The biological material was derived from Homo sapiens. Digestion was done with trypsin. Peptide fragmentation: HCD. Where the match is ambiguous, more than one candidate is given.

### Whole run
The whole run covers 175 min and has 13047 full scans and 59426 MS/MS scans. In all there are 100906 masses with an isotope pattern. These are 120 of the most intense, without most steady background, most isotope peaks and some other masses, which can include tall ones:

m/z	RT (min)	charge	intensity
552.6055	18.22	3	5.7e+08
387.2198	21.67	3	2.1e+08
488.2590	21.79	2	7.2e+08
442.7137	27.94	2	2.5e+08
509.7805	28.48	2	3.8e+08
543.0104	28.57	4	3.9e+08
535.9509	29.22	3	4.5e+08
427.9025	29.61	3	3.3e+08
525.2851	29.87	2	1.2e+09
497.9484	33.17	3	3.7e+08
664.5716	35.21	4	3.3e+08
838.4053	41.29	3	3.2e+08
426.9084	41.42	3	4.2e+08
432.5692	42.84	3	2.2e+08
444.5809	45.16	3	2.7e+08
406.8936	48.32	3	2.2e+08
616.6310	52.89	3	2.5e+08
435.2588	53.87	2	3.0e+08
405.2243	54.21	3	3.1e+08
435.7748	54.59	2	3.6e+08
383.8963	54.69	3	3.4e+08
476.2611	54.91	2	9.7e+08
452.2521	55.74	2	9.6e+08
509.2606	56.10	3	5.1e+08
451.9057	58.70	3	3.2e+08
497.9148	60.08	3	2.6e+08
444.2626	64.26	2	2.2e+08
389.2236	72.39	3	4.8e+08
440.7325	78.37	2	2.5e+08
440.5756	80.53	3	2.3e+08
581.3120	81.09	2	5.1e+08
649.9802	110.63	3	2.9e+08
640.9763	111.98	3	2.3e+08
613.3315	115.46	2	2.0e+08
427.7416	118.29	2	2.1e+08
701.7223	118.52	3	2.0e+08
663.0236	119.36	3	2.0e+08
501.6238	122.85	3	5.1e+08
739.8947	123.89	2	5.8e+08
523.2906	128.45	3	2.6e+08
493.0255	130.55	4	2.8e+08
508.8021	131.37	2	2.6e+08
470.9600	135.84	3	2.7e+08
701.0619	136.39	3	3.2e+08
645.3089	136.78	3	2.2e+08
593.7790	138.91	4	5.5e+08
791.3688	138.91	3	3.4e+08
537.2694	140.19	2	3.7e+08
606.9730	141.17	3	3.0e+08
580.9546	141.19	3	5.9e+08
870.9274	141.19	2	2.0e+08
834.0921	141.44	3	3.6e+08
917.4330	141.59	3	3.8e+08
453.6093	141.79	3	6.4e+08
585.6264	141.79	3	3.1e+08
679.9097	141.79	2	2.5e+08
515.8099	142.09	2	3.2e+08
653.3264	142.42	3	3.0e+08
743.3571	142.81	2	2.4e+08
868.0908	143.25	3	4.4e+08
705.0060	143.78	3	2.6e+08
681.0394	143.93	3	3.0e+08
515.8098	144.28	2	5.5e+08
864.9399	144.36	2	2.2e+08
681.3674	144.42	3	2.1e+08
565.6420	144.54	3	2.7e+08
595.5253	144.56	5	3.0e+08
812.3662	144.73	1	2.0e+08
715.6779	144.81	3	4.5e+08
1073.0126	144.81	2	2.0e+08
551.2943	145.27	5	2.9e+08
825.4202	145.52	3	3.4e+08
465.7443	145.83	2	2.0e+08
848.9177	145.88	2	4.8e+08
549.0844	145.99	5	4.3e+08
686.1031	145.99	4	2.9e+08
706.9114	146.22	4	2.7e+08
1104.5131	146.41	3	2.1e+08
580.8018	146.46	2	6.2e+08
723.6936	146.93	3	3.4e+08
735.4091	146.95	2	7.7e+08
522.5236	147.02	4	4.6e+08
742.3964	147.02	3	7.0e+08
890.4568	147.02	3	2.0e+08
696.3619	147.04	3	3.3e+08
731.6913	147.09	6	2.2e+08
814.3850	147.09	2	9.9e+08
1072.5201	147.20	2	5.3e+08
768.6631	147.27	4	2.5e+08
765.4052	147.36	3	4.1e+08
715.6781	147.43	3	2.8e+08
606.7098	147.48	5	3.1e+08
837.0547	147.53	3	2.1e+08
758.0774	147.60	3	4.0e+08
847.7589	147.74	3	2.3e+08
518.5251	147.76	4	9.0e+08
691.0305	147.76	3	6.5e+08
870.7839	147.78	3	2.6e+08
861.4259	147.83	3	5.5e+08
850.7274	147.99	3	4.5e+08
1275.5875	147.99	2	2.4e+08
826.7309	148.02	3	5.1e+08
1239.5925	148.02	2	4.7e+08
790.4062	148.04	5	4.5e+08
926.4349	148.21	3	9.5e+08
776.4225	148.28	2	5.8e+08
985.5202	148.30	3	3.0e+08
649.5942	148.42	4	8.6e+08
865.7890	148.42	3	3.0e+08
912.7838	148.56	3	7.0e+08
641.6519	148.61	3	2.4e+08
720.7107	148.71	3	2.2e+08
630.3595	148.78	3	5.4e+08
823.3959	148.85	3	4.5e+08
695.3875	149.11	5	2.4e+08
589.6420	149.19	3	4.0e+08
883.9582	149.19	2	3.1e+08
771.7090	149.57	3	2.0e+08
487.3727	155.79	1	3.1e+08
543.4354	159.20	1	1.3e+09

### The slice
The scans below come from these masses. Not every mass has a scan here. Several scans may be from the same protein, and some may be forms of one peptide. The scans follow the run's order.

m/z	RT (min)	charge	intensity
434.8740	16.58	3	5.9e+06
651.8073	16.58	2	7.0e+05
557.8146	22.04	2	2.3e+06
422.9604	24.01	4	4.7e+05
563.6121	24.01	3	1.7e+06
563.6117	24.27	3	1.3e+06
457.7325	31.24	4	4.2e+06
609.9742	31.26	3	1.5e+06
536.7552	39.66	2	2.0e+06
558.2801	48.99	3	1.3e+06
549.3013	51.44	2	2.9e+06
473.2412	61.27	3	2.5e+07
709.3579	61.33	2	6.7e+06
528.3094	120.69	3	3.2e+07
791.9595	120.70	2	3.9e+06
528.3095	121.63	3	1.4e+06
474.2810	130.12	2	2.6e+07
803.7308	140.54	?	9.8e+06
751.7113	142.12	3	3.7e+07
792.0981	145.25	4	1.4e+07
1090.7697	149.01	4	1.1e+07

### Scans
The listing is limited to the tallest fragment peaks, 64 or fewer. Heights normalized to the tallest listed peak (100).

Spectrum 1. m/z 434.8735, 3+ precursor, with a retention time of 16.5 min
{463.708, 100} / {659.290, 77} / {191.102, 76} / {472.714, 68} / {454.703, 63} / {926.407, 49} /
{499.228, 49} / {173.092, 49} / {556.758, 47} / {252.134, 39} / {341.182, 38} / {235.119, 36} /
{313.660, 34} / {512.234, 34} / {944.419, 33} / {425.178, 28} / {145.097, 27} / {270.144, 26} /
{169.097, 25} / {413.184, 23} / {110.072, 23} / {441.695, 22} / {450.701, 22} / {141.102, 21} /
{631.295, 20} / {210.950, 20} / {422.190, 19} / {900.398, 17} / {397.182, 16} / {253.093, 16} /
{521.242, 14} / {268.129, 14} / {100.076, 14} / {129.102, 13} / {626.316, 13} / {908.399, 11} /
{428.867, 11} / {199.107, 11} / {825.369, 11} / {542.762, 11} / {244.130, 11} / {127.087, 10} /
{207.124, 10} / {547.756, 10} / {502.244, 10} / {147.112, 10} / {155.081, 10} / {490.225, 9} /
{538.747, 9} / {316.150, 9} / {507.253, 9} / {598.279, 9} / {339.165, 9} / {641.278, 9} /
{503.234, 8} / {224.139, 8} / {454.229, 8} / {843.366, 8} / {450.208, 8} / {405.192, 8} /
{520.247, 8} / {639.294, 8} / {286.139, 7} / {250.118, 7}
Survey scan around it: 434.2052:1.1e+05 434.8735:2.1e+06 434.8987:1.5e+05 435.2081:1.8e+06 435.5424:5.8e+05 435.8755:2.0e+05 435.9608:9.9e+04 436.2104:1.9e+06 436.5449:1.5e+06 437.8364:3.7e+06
Assignments:
y(2): 191.102
b(2): 173.092
b(4): 425.178
b(6): 659.290
b(8): 843.366
b(8)^2+: 422.190
b(9): 944.419
b(9)^2+: 472.714
b(10)^2+: 521.242
b(11)^2+: 556.758
y(3)-18: 244.130
y(4)-18: 341.182
y(7)-18: 626.316
b(2)-18: 155.081
b(6)-18: 641.278
b(8)-18: 825.369
b(8)-18^2+: 413.184
b(9)-18: 926.407
b(9)-18^2+: 463.708
b(10)-18^2+: 512.234
b(11)-18^2+: 547.756
b(12)-18^2+: 598.279
a(2): 145.097
a(4): 397.182
a(6): 631.295
p-18^3+: 428.867
internal PA-28: 141.102
internal PA: 169.097
internal TP: 199.107
internal HP-28: 207.124
internal HP: 235.119
internal TPA-18: 252.134
internal DH: 253.093
internal PST-18: 268.129
internal TPA: 270.144
internal PST: 286.139
internal PSTPA: 454.229
internal PHPST: 520.247
imm(H): 110.072
Candidate: ATDHPHPSTPATA
Conf.: 99%

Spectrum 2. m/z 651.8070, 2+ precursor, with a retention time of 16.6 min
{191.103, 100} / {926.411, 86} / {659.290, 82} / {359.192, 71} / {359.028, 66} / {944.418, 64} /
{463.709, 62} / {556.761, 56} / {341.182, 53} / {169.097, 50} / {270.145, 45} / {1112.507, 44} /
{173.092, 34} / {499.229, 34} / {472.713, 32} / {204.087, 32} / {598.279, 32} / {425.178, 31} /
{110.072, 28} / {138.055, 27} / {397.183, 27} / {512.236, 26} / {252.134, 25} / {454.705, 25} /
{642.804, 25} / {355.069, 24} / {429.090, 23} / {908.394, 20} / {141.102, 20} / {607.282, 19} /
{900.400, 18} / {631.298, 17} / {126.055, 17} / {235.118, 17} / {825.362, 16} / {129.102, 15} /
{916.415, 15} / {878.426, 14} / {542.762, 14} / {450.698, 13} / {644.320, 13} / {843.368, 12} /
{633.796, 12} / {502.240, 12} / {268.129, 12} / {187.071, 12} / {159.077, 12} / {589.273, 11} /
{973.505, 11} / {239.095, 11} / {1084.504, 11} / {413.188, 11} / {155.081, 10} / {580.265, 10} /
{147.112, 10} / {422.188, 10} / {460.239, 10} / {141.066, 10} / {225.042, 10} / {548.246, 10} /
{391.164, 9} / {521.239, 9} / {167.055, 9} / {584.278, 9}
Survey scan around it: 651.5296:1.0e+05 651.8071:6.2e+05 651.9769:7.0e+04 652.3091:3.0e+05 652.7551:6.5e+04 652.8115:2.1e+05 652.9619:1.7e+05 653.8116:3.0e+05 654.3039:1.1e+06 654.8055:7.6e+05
The same neutral mass as scan 1, at another charge and at about the same time. Recurring here: that scan's b(6), b(8), b(8)^2+, b(9), b(9)^2+, b(10)^2+, b(11)^2+ and y(2).
Assignments:
y(2): 191.103
y(4): 359.192
y(5): 460.239
y(7): 644.320
y(9): 878.426
b(2): 173.092
b(4): 425.178
b(6): 659.290
b(8): 843.368
b(8)^2+: 422.188
b(9): 944.418
b(9)^2+: 472.713
b(10)^2+: 521.239
b(11): 1112.507
b(11)^2+: 556.761
b(12)^2+: 607.282
y(4)-18: 341.182
b(2)-18: 155.081
b(8)-18: 825.362
b(8)-18^2+: 413.188
b(9)-18: 926.411
b(9)-18^2+: 463.709
b(10)-18^2+: 512.236
b(12)-18^2+: 598.279
a(4): 397.183
p-18^2+: 642.804
internal PA-28: 141.102
internal PA: 169.097
internal HP: 235.118
internal TPA-18: 252.134
internal TPA: 270.145
imm(H): 110.072
Candidate: ATDHPHPSTPATA
Conf.: 99%

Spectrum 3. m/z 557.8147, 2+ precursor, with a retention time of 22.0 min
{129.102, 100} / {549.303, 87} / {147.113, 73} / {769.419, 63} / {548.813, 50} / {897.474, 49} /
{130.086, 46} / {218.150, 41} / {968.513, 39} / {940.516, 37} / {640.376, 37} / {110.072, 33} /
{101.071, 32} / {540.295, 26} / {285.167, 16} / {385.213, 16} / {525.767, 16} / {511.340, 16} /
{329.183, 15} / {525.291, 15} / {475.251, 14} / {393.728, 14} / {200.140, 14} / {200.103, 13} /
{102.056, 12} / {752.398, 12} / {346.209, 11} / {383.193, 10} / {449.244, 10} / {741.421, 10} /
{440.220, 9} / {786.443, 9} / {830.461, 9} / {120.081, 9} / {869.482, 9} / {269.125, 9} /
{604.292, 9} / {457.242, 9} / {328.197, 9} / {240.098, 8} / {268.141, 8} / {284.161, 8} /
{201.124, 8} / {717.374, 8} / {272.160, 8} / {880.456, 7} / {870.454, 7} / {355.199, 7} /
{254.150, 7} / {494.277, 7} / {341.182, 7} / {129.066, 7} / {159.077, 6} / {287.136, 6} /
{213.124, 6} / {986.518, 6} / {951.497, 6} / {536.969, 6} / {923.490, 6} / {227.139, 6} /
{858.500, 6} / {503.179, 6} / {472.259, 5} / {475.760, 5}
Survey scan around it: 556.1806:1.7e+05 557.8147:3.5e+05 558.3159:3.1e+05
Assignments:
y(1): 147.113
y(2): 218.150
y(3): 346.209
y(4): 475.251
y(5): 604.292
y(6): 717.374
y(7): 830.461
b(2): 285.167
b(4): 511.340
b(5): 640.376
b(6): 769.419
b(6)^2+: 385.213
b(7): 897.474
b(7)^2+: 449.244
b(8): 968.513
y(1)-18: 129.102
y(1)-17: 130.086
y(2)-18: 200.140
y(2)-17: 201.124
y(3)-18: 328.197
y(3)-17: 329.183
y(4)-18: 457.242
b(2)-17: 268.141
b(6)-17: 752.398
b(7)-17: 880.456
b(8)-17: 951.497
b(8)-18^2+: 475.760
a(1): 101.071
a(6): 741.421
a(7): 869.482
a(8): 940.516
p-18^2+: 548.813
p-17^2+: 549.303
internal QA: 200.103
imm(E): 102.056
Candidate: QRLLEEQAK
Conf.: 99%

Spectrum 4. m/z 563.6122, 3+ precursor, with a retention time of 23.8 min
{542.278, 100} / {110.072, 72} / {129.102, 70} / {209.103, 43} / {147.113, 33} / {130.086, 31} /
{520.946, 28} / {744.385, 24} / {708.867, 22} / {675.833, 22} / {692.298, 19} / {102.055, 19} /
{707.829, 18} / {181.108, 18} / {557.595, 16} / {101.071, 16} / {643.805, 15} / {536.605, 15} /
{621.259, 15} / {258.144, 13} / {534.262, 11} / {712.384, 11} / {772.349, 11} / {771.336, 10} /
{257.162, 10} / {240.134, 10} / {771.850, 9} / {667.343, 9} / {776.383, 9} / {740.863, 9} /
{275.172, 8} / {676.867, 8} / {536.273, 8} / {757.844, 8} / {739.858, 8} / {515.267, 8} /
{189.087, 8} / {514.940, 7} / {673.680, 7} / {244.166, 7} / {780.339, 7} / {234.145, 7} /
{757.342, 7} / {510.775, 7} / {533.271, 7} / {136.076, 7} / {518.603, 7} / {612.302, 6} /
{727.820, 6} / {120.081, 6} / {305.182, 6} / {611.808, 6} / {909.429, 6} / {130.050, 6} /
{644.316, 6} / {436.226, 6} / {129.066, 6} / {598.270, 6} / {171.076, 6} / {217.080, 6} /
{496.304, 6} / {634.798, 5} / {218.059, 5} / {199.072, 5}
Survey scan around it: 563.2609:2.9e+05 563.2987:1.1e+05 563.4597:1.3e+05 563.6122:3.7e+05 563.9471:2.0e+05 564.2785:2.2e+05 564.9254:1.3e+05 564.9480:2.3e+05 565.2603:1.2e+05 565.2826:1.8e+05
Assignments:
y(1): 147.113
y(2): 275.172
y(11)^2+: 667.343
y(12)^2+: 740.863
y(13)^2+: 776.383
b(2): 209.103
b(5): 598.270
b(11)^2+: 643.805
b(12)^2+: 707.829
b(13)^2+: 771.850
y(1)-18: 129.102
y(1)-17: 130.086
y(2)-18: 257.162
y(2)-17: 258.144
y(12)-64^2+: 708.867
y(13)-64^2+: 744.385
b(11)-18^2+: 634.798
a(2): 181.108
p-64^3+: 542.278
imm(Q): 101.071
imm(E): 102.055
imm(H): 110.072
b(13)^2+ isotope: 772.349
Candidate: HAM(ox)LEM(ox)NARSLQQK
Conf.: 99%

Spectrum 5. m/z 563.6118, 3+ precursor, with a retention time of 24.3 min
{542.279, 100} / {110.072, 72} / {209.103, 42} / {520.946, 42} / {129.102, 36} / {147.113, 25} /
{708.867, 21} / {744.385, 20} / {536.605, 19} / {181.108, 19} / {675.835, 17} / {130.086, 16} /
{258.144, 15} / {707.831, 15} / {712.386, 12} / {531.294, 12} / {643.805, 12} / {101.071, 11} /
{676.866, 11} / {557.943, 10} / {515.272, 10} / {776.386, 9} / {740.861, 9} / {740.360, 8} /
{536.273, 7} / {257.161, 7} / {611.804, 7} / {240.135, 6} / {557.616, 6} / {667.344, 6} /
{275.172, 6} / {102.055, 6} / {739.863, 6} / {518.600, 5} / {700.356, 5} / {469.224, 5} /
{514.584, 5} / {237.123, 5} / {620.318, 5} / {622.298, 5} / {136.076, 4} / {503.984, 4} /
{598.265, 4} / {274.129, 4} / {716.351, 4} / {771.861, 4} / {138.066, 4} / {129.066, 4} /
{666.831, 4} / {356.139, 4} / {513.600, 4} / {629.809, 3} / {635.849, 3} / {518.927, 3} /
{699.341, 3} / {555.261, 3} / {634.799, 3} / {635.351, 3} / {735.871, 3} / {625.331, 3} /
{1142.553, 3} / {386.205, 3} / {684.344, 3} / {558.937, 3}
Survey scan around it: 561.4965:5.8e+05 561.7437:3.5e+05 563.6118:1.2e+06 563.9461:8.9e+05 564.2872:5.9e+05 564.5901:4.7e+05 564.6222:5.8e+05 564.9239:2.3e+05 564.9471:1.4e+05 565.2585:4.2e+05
Same precursor as scan 4. Recurring here: scan 4's b(11)^2+, b(12)^2+, b(13)^2+, y(1), y(2), y(11)^2+, y(12)^2+ and y(13)^2+.
Assignments:
y(1): 147.113
y(2): 275.172
y(11)^2+: 667.344
y(12)^2+: 740.861
y(13)^2+: 776.386
b(2): 209.103
b(3): 356.139
b(4): 469.224
b(5): 598.265
b(11)^2+: 643.805
b(12)^2+: 707.831
b(13)^2+: 771.861
y(1)-18: 129.102
y(1)-17: 130.086
y(2)-18: 257.161
y(2)-17: 258.144
y(3)-17: 386.205
y(11)-64^2+: 635.351
y(12)-64^2+: 708.867
y(13)-64^2+: 744.385
b(11)-18^2+: 634.799
a(2): 181.108
p-64^3+: 542.279
imm(Q): 101.071
imm(E): 102.055
imm(H): 110.072
y(11)-64^2+ isotope: 635.849
Candidate: HAM(ox)LEM(ox)NARSLQQK
Conf.: 99%

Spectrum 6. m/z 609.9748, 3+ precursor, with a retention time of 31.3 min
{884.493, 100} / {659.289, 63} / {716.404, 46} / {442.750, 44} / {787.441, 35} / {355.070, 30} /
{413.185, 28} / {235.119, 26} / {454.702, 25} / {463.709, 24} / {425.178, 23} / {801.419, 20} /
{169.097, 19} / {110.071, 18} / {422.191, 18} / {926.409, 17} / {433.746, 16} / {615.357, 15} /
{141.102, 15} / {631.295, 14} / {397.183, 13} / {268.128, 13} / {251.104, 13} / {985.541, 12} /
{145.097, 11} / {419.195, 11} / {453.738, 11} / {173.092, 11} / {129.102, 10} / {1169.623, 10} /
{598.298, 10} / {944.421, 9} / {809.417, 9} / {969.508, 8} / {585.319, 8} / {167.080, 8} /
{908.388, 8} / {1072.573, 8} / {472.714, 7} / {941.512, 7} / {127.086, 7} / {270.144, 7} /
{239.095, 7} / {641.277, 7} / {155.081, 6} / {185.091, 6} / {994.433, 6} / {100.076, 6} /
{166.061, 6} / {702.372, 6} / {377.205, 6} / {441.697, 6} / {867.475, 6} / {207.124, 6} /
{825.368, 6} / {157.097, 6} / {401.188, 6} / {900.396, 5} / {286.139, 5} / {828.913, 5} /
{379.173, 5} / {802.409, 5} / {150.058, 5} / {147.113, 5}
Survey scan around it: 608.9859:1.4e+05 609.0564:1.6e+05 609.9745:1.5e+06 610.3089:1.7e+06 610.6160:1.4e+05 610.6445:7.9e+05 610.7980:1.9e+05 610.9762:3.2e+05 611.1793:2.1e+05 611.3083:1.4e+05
Relative to scan 2, this peptide measures about 525.30 Da heavier. The peaks in common include that scan's b(2), b(4), b(6), b(8)^2+, b(9) and b(9)^2+. Moved by the same mass: scan 2's y(2) to 716.404 (y(6) here), y(4) to 884.493 (y(8) here), y(5) to 985.541 (y(9) here), y(7) to 1169.623 (y(11) here).
Assignments:
y(5): 615.357
y(6): 716.404
y(7): 787.441
y(8): 884.493
y(8)^2+: 442.750
y(9): 985.541
y(10): 1072.573
y(11): 1169.623
y(11)^2+: 585.319
y(13)^2+: 702.372
b(2): 173.092
b(4): 425.178
b(6): 659.289
b(8)^2+: 422.191
b(9): 944.421
b(9)^2+: 472.714
y(8)-17: 867.475
y(8)-18^2+: 433.746
b(2)-18: 155.081
b(6)-18: 641.277
b(8)-18: 825.368
b(8)-18^2+: 413.185
b(9)-18: 926.409
b(9)-18^2+: 463.709
a(2): 145.097
a(4): 397.183
a(6): 631.295
internal PA-28: 141.102
internal PS-28: 157.097
internal PS-18: 167.080
internal PA: 169.097
internal PS: 185.091
internal HP-28: 207.124
internal HP: 235.119
internal PST-18: 268.128
internal TPA: 270.144
internal PST: 286.139
imm(H): 110.071
Candidate: ATDHPHPSTPATARQQI
Conf.: 99%

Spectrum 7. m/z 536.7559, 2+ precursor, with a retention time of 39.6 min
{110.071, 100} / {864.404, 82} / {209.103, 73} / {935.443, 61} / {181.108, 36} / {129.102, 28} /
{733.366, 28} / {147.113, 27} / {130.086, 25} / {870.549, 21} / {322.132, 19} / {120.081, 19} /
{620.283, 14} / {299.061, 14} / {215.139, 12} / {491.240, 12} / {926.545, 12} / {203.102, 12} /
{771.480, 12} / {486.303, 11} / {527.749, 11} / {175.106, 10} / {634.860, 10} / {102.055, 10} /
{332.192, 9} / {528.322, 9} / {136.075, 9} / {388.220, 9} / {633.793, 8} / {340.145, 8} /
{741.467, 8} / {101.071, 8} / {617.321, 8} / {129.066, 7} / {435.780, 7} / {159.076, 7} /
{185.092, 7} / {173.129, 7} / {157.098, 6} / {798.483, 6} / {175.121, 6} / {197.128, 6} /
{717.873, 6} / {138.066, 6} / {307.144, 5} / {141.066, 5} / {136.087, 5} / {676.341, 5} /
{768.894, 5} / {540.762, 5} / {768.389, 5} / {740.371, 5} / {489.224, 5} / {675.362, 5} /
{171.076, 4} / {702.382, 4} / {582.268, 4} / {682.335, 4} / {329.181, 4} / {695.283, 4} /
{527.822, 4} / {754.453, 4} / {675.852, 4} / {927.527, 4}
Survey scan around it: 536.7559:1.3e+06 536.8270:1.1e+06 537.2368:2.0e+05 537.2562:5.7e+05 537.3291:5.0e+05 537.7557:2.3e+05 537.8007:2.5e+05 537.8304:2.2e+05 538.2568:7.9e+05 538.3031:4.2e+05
Assignments:
y(1): 175.121
y(4): 491.240
y(5): 620.283
y(6): 733.366
y(7): 864.404
y(8): 935.443
b(2): 209.103
b(3): 340.145
b(5): 582.268
b(3)-18: 322.132
a(2): 181.108
p-18^2+: 527.749
imm(E): 102.055
imm(H): 110.071
Candidate: HAMLEMNAR
Conf.: 99%
Probably mixed in: TTVGRIIGQK, charge 2, m/z 536.83; its peaks: y(1) 147.113, b(2) 203.102, y(3) 332.192, y(7) 771.480, b(8) 798.483, y(8) 870.549, b(9) 926.545

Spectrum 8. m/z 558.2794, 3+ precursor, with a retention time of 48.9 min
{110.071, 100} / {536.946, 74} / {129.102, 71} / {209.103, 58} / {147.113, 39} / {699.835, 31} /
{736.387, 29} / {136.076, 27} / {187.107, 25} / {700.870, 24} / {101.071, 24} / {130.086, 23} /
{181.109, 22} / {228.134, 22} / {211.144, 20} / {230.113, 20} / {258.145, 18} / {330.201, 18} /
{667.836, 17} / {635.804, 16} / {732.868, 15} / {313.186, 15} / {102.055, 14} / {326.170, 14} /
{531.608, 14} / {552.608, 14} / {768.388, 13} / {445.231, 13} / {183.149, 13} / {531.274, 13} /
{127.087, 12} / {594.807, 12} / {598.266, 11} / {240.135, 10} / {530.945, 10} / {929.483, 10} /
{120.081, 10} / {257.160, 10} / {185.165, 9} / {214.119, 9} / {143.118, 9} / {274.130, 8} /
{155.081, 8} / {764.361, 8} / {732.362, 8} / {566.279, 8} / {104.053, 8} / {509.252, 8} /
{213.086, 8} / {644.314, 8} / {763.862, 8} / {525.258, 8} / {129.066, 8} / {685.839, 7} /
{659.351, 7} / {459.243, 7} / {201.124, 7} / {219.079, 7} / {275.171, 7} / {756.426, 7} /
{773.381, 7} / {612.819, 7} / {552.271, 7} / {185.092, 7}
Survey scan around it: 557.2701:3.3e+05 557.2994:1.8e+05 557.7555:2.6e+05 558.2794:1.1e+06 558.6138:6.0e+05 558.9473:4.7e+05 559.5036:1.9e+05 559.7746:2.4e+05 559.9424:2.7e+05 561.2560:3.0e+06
Relative to scan 5, this peptide measures about 16.00 Da lighter. Recurring here: scan 5's b(2), b(5), y(1) and y(2). Shifted by that mass, divided by the ion's charge: scan 5's b(11)^2+ to 635.804, b(12)^2+ to 699.835, b(13)^2+ to 763.862, y(11)^2+ to 659.351, y(12)^2+ to 732.868.
Assignments:
y(1): 147.113
y(2): 275.171
y(11)^2+: 659.351
y(12)^2+: 732.868
y(13)^2+: 768.388
b(2): 209.103
b(5): 598.266
b(11)^2+: 635.804
b(12)^2+: 699.835
b(13)^2+: 763.862
y(1)-18: 129.102
y(1)-17: 130.086
y(2)-18: 257.160
y(2)-17: 258.145
y(12)-64^2+: 700.870
y(13)-64^2+: 736.387
a(2): 181.109
p-64^3+: 536.946
p-18^3+: 552.271
p-17^3+: 552.608
imm(Q): 101.071
imm(E): 102.055
imm(M): 104.053
imm(H): 110.071
b(13)^2+ isotope: 764.361
Candidate: HAM(ox)LEMNARSLQQK
Conf.: 98%

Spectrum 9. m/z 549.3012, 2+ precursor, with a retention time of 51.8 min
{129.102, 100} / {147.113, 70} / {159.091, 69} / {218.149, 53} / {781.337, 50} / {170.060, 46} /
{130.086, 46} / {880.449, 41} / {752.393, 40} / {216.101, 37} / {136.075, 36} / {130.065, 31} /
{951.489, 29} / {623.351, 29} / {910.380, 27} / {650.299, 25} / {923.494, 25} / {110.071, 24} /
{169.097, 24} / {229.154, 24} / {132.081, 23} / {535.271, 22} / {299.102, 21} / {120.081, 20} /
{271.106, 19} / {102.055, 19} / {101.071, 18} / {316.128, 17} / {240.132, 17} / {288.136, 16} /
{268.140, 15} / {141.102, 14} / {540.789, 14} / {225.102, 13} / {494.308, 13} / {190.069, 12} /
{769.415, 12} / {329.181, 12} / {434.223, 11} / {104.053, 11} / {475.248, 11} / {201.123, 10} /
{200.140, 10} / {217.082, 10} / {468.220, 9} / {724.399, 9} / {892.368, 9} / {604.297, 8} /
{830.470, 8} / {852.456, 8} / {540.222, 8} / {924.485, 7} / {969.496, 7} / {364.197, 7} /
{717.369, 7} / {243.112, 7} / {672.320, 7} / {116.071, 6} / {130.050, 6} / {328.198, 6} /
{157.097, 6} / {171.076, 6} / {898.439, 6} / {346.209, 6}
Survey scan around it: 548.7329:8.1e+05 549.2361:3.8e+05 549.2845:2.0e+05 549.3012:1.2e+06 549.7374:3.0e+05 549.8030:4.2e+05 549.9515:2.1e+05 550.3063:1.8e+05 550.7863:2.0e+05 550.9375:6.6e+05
Relative to scan 3, this peptide measures about 17.03 Da lighter. The peaks in common include that scan's y(1), y(2), y(3), y(4) and y(5). Moved by the same mass: that scan's b(2) to 268.140, b(4) to 494.308, b(5) to 623.351, b(6) to 752.393, b(7) to 880.449.
Assignments:
y(1): 147.113
y(2): 218.149
y(3): 346.209
y(4): 475.248
y(5): 604.297
b(2): 268.140
b(4): 494.308
b(5): 623.351
b(6): 752.393
b(7): 880.449
b(8): 951.489
y(1)-18: 129.102
y(1)-17: 130.086
y(2)-18: 200.140
y(2)-17: 201.123
y(3)-18: 328.198
y(3)-17: 329.181
b(3)-17: 364.197
a(6): 724.399
a(7): 852.456
a(8): 923.494
p-17^2+: 540.789
imm(Q): 101.071
imm(E): 102.055
Candidate: (pyro)-QRLLEEQAK
Conf.: 99%
Probably mixed in: WEMDTSEAK, charge 2, m/z 548.73; its peaks: b(2) 316.128, y(4) 434.223, y(5) 535.271, y(6) 650.299, y(7) 781.337, y(8) 910.380

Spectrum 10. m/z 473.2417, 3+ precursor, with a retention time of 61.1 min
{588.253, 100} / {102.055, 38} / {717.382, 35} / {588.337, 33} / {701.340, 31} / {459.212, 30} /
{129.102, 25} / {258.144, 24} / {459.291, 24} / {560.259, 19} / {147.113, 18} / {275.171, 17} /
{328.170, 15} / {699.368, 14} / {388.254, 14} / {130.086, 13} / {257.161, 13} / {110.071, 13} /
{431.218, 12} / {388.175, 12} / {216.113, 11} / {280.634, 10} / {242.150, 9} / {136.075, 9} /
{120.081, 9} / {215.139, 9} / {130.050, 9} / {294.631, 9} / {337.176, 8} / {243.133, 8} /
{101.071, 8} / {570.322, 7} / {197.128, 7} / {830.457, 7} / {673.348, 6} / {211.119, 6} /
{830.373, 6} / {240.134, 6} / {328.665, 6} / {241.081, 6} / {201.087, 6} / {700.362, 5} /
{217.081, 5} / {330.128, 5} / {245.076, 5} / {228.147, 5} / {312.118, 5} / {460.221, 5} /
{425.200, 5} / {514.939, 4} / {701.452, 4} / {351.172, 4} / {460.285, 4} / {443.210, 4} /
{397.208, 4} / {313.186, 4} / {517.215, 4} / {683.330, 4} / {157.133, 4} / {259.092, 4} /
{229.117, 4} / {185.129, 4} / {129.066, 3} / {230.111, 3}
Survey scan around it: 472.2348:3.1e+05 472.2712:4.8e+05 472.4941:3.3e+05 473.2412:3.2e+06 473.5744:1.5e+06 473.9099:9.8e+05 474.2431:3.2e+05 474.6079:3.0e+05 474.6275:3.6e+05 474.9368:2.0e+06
Assignments:
y(1): 147.113
y(2): 275.171
y(3): 388.254
y(4): 459.291
y(5): 588.337
y(6): 717.382
y(7): 830.457
b(2): 228.147
b(3): 388.175
b(4): 459.212
b(4)^2+: 230.111
b(5): 588.253
b(5)^2+: 294.631
b(6): 701.340
b(6)^2+: 351.172
b(7): 830.373
y(1)-18: 129.102
y(1)-17: 130.086
y(2)-18: 257.161
y(2)-17: 258.144
y(5)-18: 570.322
y(6)-18: 699.368
b(2)-17: 211.119
b(6)-18: 683.330
a(4): 431.218
a(5): 560.259
a(6): 673.348
internal AL-28: 157.133
internal AL: 185.129
internal AE: 201.087
internal EL-28: 215.139
internal EE-18: 241.081
internal LQ: 242.150
internal EL: 243.133
internal EE: 259.092
internal EEA-18: 312.118
internal ALQ: 313.186
internal EEA: 330.128
internal AELE: 443.210
internal RC(cam)AE: 517.215
imm(Q): 101.071
imm(E): 102.055
Candidate: ARC(cam)AELEEALQK
Conf.: 99%

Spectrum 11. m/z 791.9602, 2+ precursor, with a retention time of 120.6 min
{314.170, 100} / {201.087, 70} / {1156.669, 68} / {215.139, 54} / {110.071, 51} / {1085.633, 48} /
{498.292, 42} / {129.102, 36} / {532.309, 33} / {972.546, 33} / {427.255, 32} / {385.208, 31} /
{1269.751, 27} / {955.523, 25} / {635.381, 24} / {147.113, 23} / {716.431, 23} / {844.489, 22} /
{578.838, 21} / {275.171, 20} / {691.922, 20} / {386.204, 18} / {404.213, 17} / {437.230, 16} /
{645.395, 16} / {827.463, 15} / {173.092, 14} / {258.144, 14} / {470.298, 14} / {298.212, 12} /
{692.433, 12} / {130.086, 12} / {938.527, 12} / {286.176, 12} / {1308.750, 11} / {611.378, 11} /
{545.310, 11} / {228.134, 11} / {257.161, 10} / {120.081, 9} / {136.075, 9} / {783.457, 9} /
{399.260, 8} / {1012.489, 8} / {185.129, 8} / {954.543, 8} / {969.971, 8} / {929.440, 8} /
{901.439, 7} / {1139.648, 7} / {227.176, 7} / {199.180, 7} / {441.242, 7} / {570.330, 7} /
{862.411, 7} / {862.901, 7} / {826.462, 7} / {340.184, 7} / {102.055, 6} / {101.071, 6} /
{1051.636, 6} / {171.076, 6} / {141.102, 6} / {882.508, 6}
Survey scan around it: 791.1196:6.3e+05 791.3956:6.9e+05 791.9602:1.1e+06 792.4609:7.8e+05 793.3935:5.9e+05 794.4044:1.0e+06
Assignments:
y(1): 147.113
y(2): 275.171
y(3): 404.213
y(4): 532.309
y(5): 645.395
y(6): 716.431
y(7): 844.489
y(8): 972.546
y(9): 1085.633
y(10): 1156.669
y(10)^2+: 578.838
y(11): 1269.751
y(11)^2+: 635.381
y(12)^2+: 691.922
b(2): 201.087
b(3): 314.170
b(4): 427.255
b(5): 498.292
b(6): 611.378
b(9): 938.527
b(12): 1308.750
y(1)-18: 129.102
y(1)-17: 130.086
y(2)-18: 257.161
y(2)-17: 258.144
y(3)-18: 386.204
y(7)-17: 827.463
y(8)-18: 954.543
y(8)-17: 955.523
y(10)-17: 1139.648
y(10)-17^2+: 570.330
a(2): 173.092
a(3): 286.176
a(4): 399.260
a(5): 470.298
internal LA: 185.129
internal IL-28: 199.180
internal IL: 227.176
internal ILA: 298.212
internal ALQQ: 441.242
imm(Q): 101.071
imm(E): 102.055
Candidate: AEILALQQALKEQK
Conf.: 99%

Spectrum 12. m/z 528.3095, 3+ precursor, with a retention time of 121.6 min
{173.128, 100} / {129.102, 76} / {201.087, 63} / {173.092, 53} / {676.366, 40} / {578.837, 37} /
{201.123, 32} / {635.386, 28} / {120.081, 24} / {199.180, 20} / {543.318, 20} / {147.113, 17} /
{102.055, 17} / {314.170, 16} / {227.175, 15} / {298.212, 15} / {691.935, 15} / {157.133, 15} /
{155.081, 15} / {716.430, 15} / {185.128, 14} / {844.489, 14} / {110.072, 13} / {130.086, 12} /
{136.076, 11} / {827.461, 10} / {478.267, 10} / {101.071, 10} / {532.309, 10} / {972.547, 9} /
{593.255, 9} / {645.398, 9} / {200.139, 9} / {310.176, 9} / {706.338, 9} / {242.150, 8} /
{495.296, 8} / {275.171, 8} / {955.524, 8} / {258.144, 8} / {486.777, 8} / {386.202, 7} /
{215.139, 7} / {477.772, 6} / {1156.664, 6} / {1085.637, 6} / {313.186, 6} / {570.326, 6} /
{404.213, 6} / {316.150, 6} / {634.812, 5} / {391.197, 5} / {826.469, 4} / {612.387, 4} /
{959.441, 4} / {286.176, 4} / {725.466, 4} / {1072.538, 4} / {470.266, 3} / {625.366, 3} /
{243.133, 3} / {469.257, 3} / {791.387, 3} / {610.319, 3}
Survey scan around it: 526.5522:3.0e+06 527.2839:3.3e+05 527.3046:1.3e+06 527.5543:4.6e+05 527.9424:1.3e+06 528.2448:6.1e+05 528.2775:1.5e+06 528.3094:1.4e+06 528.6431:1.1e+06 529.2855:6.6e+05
Same neutral mass as scan 11, at another charge. Shared peaks include scan 11's y(5), y(6), y(7), y(8), y(9), y(10), y(10)^2+ and y(11)^2+.
Assignments:
y(1): 147.113
y(2): 275.171
y(3): 404.213
y(4): 532.309
y(5): 645.398
y(6): 716.430
y(7): 844.489
y(8): 972.547
y(8)^2+: 486.777
y(9): 1085.637
y(9)^2+: 543.318
y(10): 1156.664
y(10)^2+: 578.837
y(11)^2+: 635.386
b(2): 201.087
b(3): 314.170
y(1)-18: 129.102
y(1)-17: 130.086
y(2)-17: 258.144
y(3)-18: 386.202
y(7)-17: 827.461
y(8)-17: 955.524
y(8)-18^2+: 477.772
y(8)-17^2+: 478.267
y(10)-17^2+: 570.326
a(2): 173.092
a(3): 286.176
internal LA-28: 157.133
internal LA: 185.128
internal IL-28: 199.180
internal EI-28: 215.139
internal IL: 227.175
internal LQ: 242.150
internal EI: 243.133
internal ILA: 298.212
internal ALQ: 313.186
imm(Q): 101.071
imm(E): 102.055
Candidate: AEILALQQALKEQK
Conf.: 99%

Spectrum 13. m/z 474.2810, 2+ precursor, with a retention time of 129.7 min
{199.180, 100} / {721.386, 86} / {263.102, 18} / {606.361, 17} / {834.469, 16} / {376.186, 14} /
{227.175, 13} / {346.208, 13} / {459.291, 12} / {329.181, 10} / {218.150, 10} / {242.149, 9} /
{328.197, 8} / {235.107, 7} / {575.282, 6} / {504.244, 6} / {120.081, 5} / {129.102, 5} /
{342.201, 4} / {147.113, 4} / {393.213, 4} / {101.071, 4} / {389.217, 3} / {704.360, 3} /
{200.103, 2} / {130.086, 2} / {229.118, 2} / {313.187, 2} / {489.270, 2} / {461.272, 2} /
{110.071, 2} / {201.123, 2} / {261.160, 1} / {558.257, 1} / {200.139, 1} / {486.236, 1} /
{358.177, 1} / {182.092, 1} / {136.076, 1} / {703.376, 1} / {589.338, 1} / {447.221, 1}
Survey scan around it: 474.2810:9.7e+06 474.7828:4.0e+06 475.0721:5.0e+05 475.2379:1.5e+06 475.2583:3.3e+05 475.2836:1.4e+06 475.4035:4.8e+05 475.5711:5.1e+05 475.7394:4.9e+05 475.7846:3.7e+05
Assignments:
y(1): 147.113
y(2): 218.150
y(3): 346.208
y(4): 459.291
y(5): 606.361
y(6): 721.386
y(7): 834.469
b(2): 227.175
b(3): 342.201
b(4): 489.270
y(1)-18: 129.102
y(1)-17: 130.086
y(2)-18: 200.139
y(2)-17: 201.123
y(3)-18: 328.197
y(3)-17: 329.181
y(5)-17: 589.338
y(6)-18: 703.376
y(6)-17: 704.360
a(2): 199.180
a(4): 461.272
internal QA: 200.103
internal ID: 229.118
internal DF-28: 235.107
internal LQ: 242.149
internal FL: 261.160
internal DF: 263.102
internal LQA: 313.187
internal IDF: 376.186
internal FLQ: 389.217
internal DFLQ: 504.244
imm(Q): 101.071
imm(F): 120.081
Candidate: LIDFLQAK
Conf.: 99%

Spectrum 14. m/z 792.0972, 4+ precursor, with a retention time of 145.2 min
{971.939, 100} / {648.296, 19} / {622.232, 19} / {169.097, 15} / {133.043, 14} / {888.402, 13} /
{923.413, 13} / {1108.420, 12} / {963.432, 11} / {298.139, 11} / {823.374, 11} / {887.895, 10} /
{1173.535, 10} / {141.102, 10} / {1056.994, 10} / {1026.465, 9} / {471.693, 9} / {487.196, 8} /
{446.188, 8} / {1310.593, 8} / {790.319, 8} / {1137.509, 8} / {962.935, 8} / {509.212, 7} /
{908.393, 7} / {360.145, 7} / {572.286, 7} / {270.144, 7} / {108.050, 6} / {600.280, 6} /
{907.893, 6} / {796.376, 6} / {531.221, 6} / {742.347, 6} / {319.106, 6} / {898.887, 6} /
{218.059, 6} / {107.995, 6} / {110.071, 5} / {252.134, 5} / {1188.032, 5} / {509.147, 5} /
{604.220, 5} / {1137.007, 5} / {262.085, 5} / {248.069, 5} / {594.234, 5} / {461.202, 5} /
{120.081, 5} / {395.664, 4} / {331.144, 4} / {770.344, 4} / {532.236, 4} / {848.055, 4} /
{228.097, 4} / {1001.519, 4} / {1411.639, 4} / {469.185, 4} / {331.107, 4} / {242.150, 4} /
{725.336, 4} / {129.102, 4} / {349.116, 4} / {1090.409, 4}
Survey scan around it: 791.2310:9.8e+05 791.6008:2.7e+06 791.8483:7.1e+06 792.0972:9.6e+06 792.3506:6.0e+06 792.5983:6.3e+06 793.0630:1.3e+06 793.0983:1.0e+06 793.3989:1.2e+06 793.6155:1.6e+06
Assignments:
y(5): 725.336
y(6): 796.376
y(8): 1026.465
y(9): 1173.535
y(10): 1310.593
y(11): 1411.639
y(13)^2+: 823.374
y(14)^2+: 887.895
y(15)^2+: 923.413
y(16)^2+: 971.939
y(16)^3+: 648.296
y(18)^2+: 1056.994
y(19)^2+: 1137.007
y(22)^3+: 848.055
b(2): 248.069
b(3): 349.116
b(4): 509.147
b(5): 622.232
b(7): 790.319
b(10): 1108.420
y(1)-18: 129.102
y(7)-17: 908.393
y(16)-18^2+: 962.935
y(16)-17^2+: 963.432
b(3)-18: 331.107
b(5)-18: 604.220
b(10)-18: 1090.409
a(1): 133.043
a(5): 594.234
internal PA-28: 141.102
internal PA: 169.097
internal C(cam)G: 218.059
internal PAT-18: 252.134
internal TC(cam): 262.085
internal PAT: 270.144
internal PAE: 298.139
internal TC(cam)G: 319.106
internal C(cam)GL: 331.144
internal PAEY: 461.202
internal PATC(cam)G: 487.196
internal PAEYA: 532.236
internal PATC(cam)GL: 600.280
imm(H): 110.071
imm(F): 120.081
y(14)^2+ isotope: 888.402
y(19)^2+ isotope: 1137.509
Candidate: C(cam)STC(cam)LPATC(cam)GLPAEYATHFTEAFC(cam)RDK with an M+2 precursor
Conf.: 99%

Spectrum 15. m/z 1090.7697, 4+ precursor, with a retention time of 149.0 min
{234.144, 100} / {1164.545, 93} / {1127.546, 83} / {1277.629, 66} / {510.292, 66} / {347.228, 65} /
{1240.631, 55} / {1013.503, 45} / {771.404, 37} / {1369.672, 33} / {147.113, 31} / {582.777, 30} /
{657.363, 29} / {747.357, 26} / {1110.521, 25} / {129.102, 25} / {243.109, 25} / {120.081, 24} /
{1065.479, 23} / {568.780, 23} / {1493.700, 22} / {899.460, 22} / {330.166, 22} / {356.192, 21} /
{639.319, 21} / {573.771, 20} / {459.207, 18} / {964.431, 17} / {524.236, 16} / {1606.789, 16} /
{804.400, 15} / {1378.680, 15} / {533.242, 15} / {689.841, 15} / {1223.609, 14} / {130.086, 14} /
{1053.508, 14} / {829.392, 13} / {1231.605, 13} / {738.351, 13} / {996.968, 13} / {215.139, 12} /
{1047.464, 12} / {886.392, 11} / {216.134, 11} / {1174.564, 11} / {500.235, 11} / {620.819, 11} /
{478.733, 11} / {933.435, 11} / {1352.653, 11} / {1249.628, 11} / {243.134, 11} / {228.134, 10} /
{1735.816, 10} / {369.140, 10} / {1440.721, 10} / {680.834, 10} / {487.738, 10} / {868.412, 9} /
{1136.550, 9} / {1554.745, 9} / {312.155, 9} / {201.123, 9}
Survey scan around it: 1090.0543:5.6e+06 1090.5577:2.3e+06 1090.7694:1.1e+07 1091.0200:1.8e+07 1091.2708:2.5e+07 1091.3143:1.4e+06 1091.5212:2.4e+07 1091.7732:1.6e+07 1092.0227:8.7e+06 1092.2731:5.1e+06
Assignments:
y(1): 147.113
y(2): 234.144
y(3): 347.228
y(4): 510.292
y(5): 657.363
y(6): 771.404
y(7): 899.460
y(8): 1013.503
y(9): 1127.546
y(10): 1240.631
y(10)^2+: 620.819
y(11): 1369.672
y(12): 1440.721
y(13): 1554.745
b(7): 804.400
b(8): 964.431
b(9): 1065.479
b(9)^2+: 533.242
b(10): 1164.545
b(10)^2+: 582.777
b(11): 1277.629
b(11)^2+: 639.319
b(12): 1378.680
b(12)^2+: 689.841
b(13): 1493.700
b(13)^2+: 747.357
b(14): 1606.789
b(15): 1735.816
b(15)^2+: 868.412
b(17)^2+: 996.968
b(18)^2+: 1053.508
b(20)^2+: 1174.564
y(1)-18: 129.102
y(1)-17: 130.086
y(2)-18: 216.134
y(10)-17: 1223.609
y(11)-17: 1352.653
b(9)-18: 1047.464
b(9)-18^2+: 524.236
b(10)-18^2+: 573.771
b(12)-18^2+: 680.834
b(13)-18^2+: 738.351
a(10): 1136.550
a(11): 1249.628
internal TV: 201.123
internal IT: 215.139
internal LN: 228.134
internal NQ: 243.109
internal LE: 243.134
internal ITD-18: 312.155
internal ITD: 330.166
internal QLN: 356.192
internal TDLE: 459.207
internal LEEQ: 500.235
imm(F): 120.081
Candidate: FDALRNSC(cam)TVITDLEEQLNQLTEDNAELNNQNFYLSK
Conf.: 99%

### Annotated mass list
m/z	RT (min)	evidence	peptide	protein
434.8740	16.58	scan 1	ATDHPHPSTPATA	CIT
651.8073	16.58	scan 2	ATDHPHPSTPATA	CIT
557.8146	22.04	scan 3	QRLLEEQAK	CIT
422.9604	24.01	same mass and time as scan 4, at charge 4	HAM(ox)LEM(ox)NARSLQQK	CIT
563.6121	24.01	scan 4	HAM(ox)LEM(ox)NARSLQQK	CIT
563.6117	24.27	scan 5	HAM(ox)LEM(ox)NARSLQQK	CIT
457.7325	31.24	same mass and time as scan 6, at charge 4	ATDHPHPSTPATARQQI	CIT
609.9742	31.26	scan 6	ATDHPHPSTPATARQQI	CIT
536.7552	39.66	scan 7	HAMLEMNAR	CIT
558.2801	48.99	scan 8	HAM(ox)LEMNARSLQQK	CIT
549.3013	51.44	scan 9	(pyro)-QRLLEEQAK	CIT
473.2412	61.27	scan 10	ARC(cam)AELEEALQK	CIT
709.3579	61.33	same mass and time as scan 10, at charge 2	ARC(cam)AELEEALQK	CIT
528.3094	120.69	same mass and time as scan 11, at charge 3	AEILALQQALKEQK	CIT
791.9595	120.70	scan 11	AEILALQQALKEQK	CIT
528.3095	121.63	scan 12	AEILALQQALKEQK	CIT
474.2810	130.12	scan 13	LIDFLQAK	CIT
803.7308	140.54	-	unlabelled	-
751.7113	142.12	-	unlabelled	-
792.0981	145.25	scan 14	C(cam)STC(cam)LPATC(cam)GLPAEYATHFTEAFC(cam)RDK with an M+2 precursor	CIT
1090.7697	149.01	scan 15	FDALRNSC(cam)TVITDLEEQLNQLTEDNAELNNQNFYLSK	CIT

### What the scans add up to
- Scans 1, 2, 3, 4, 5, 6, 7, 8, 9, 10, 11, 12, 13, 14 and 15: 10 peptides of Citron Rho-interacting kinase (CIT, O14578). These scans cover residues 936-972, 1098-1111, 1128-1141, 1150-1158, 1222-1229, 1270-1281, 1298-1314 and 1403-1429 of its 2027 residues.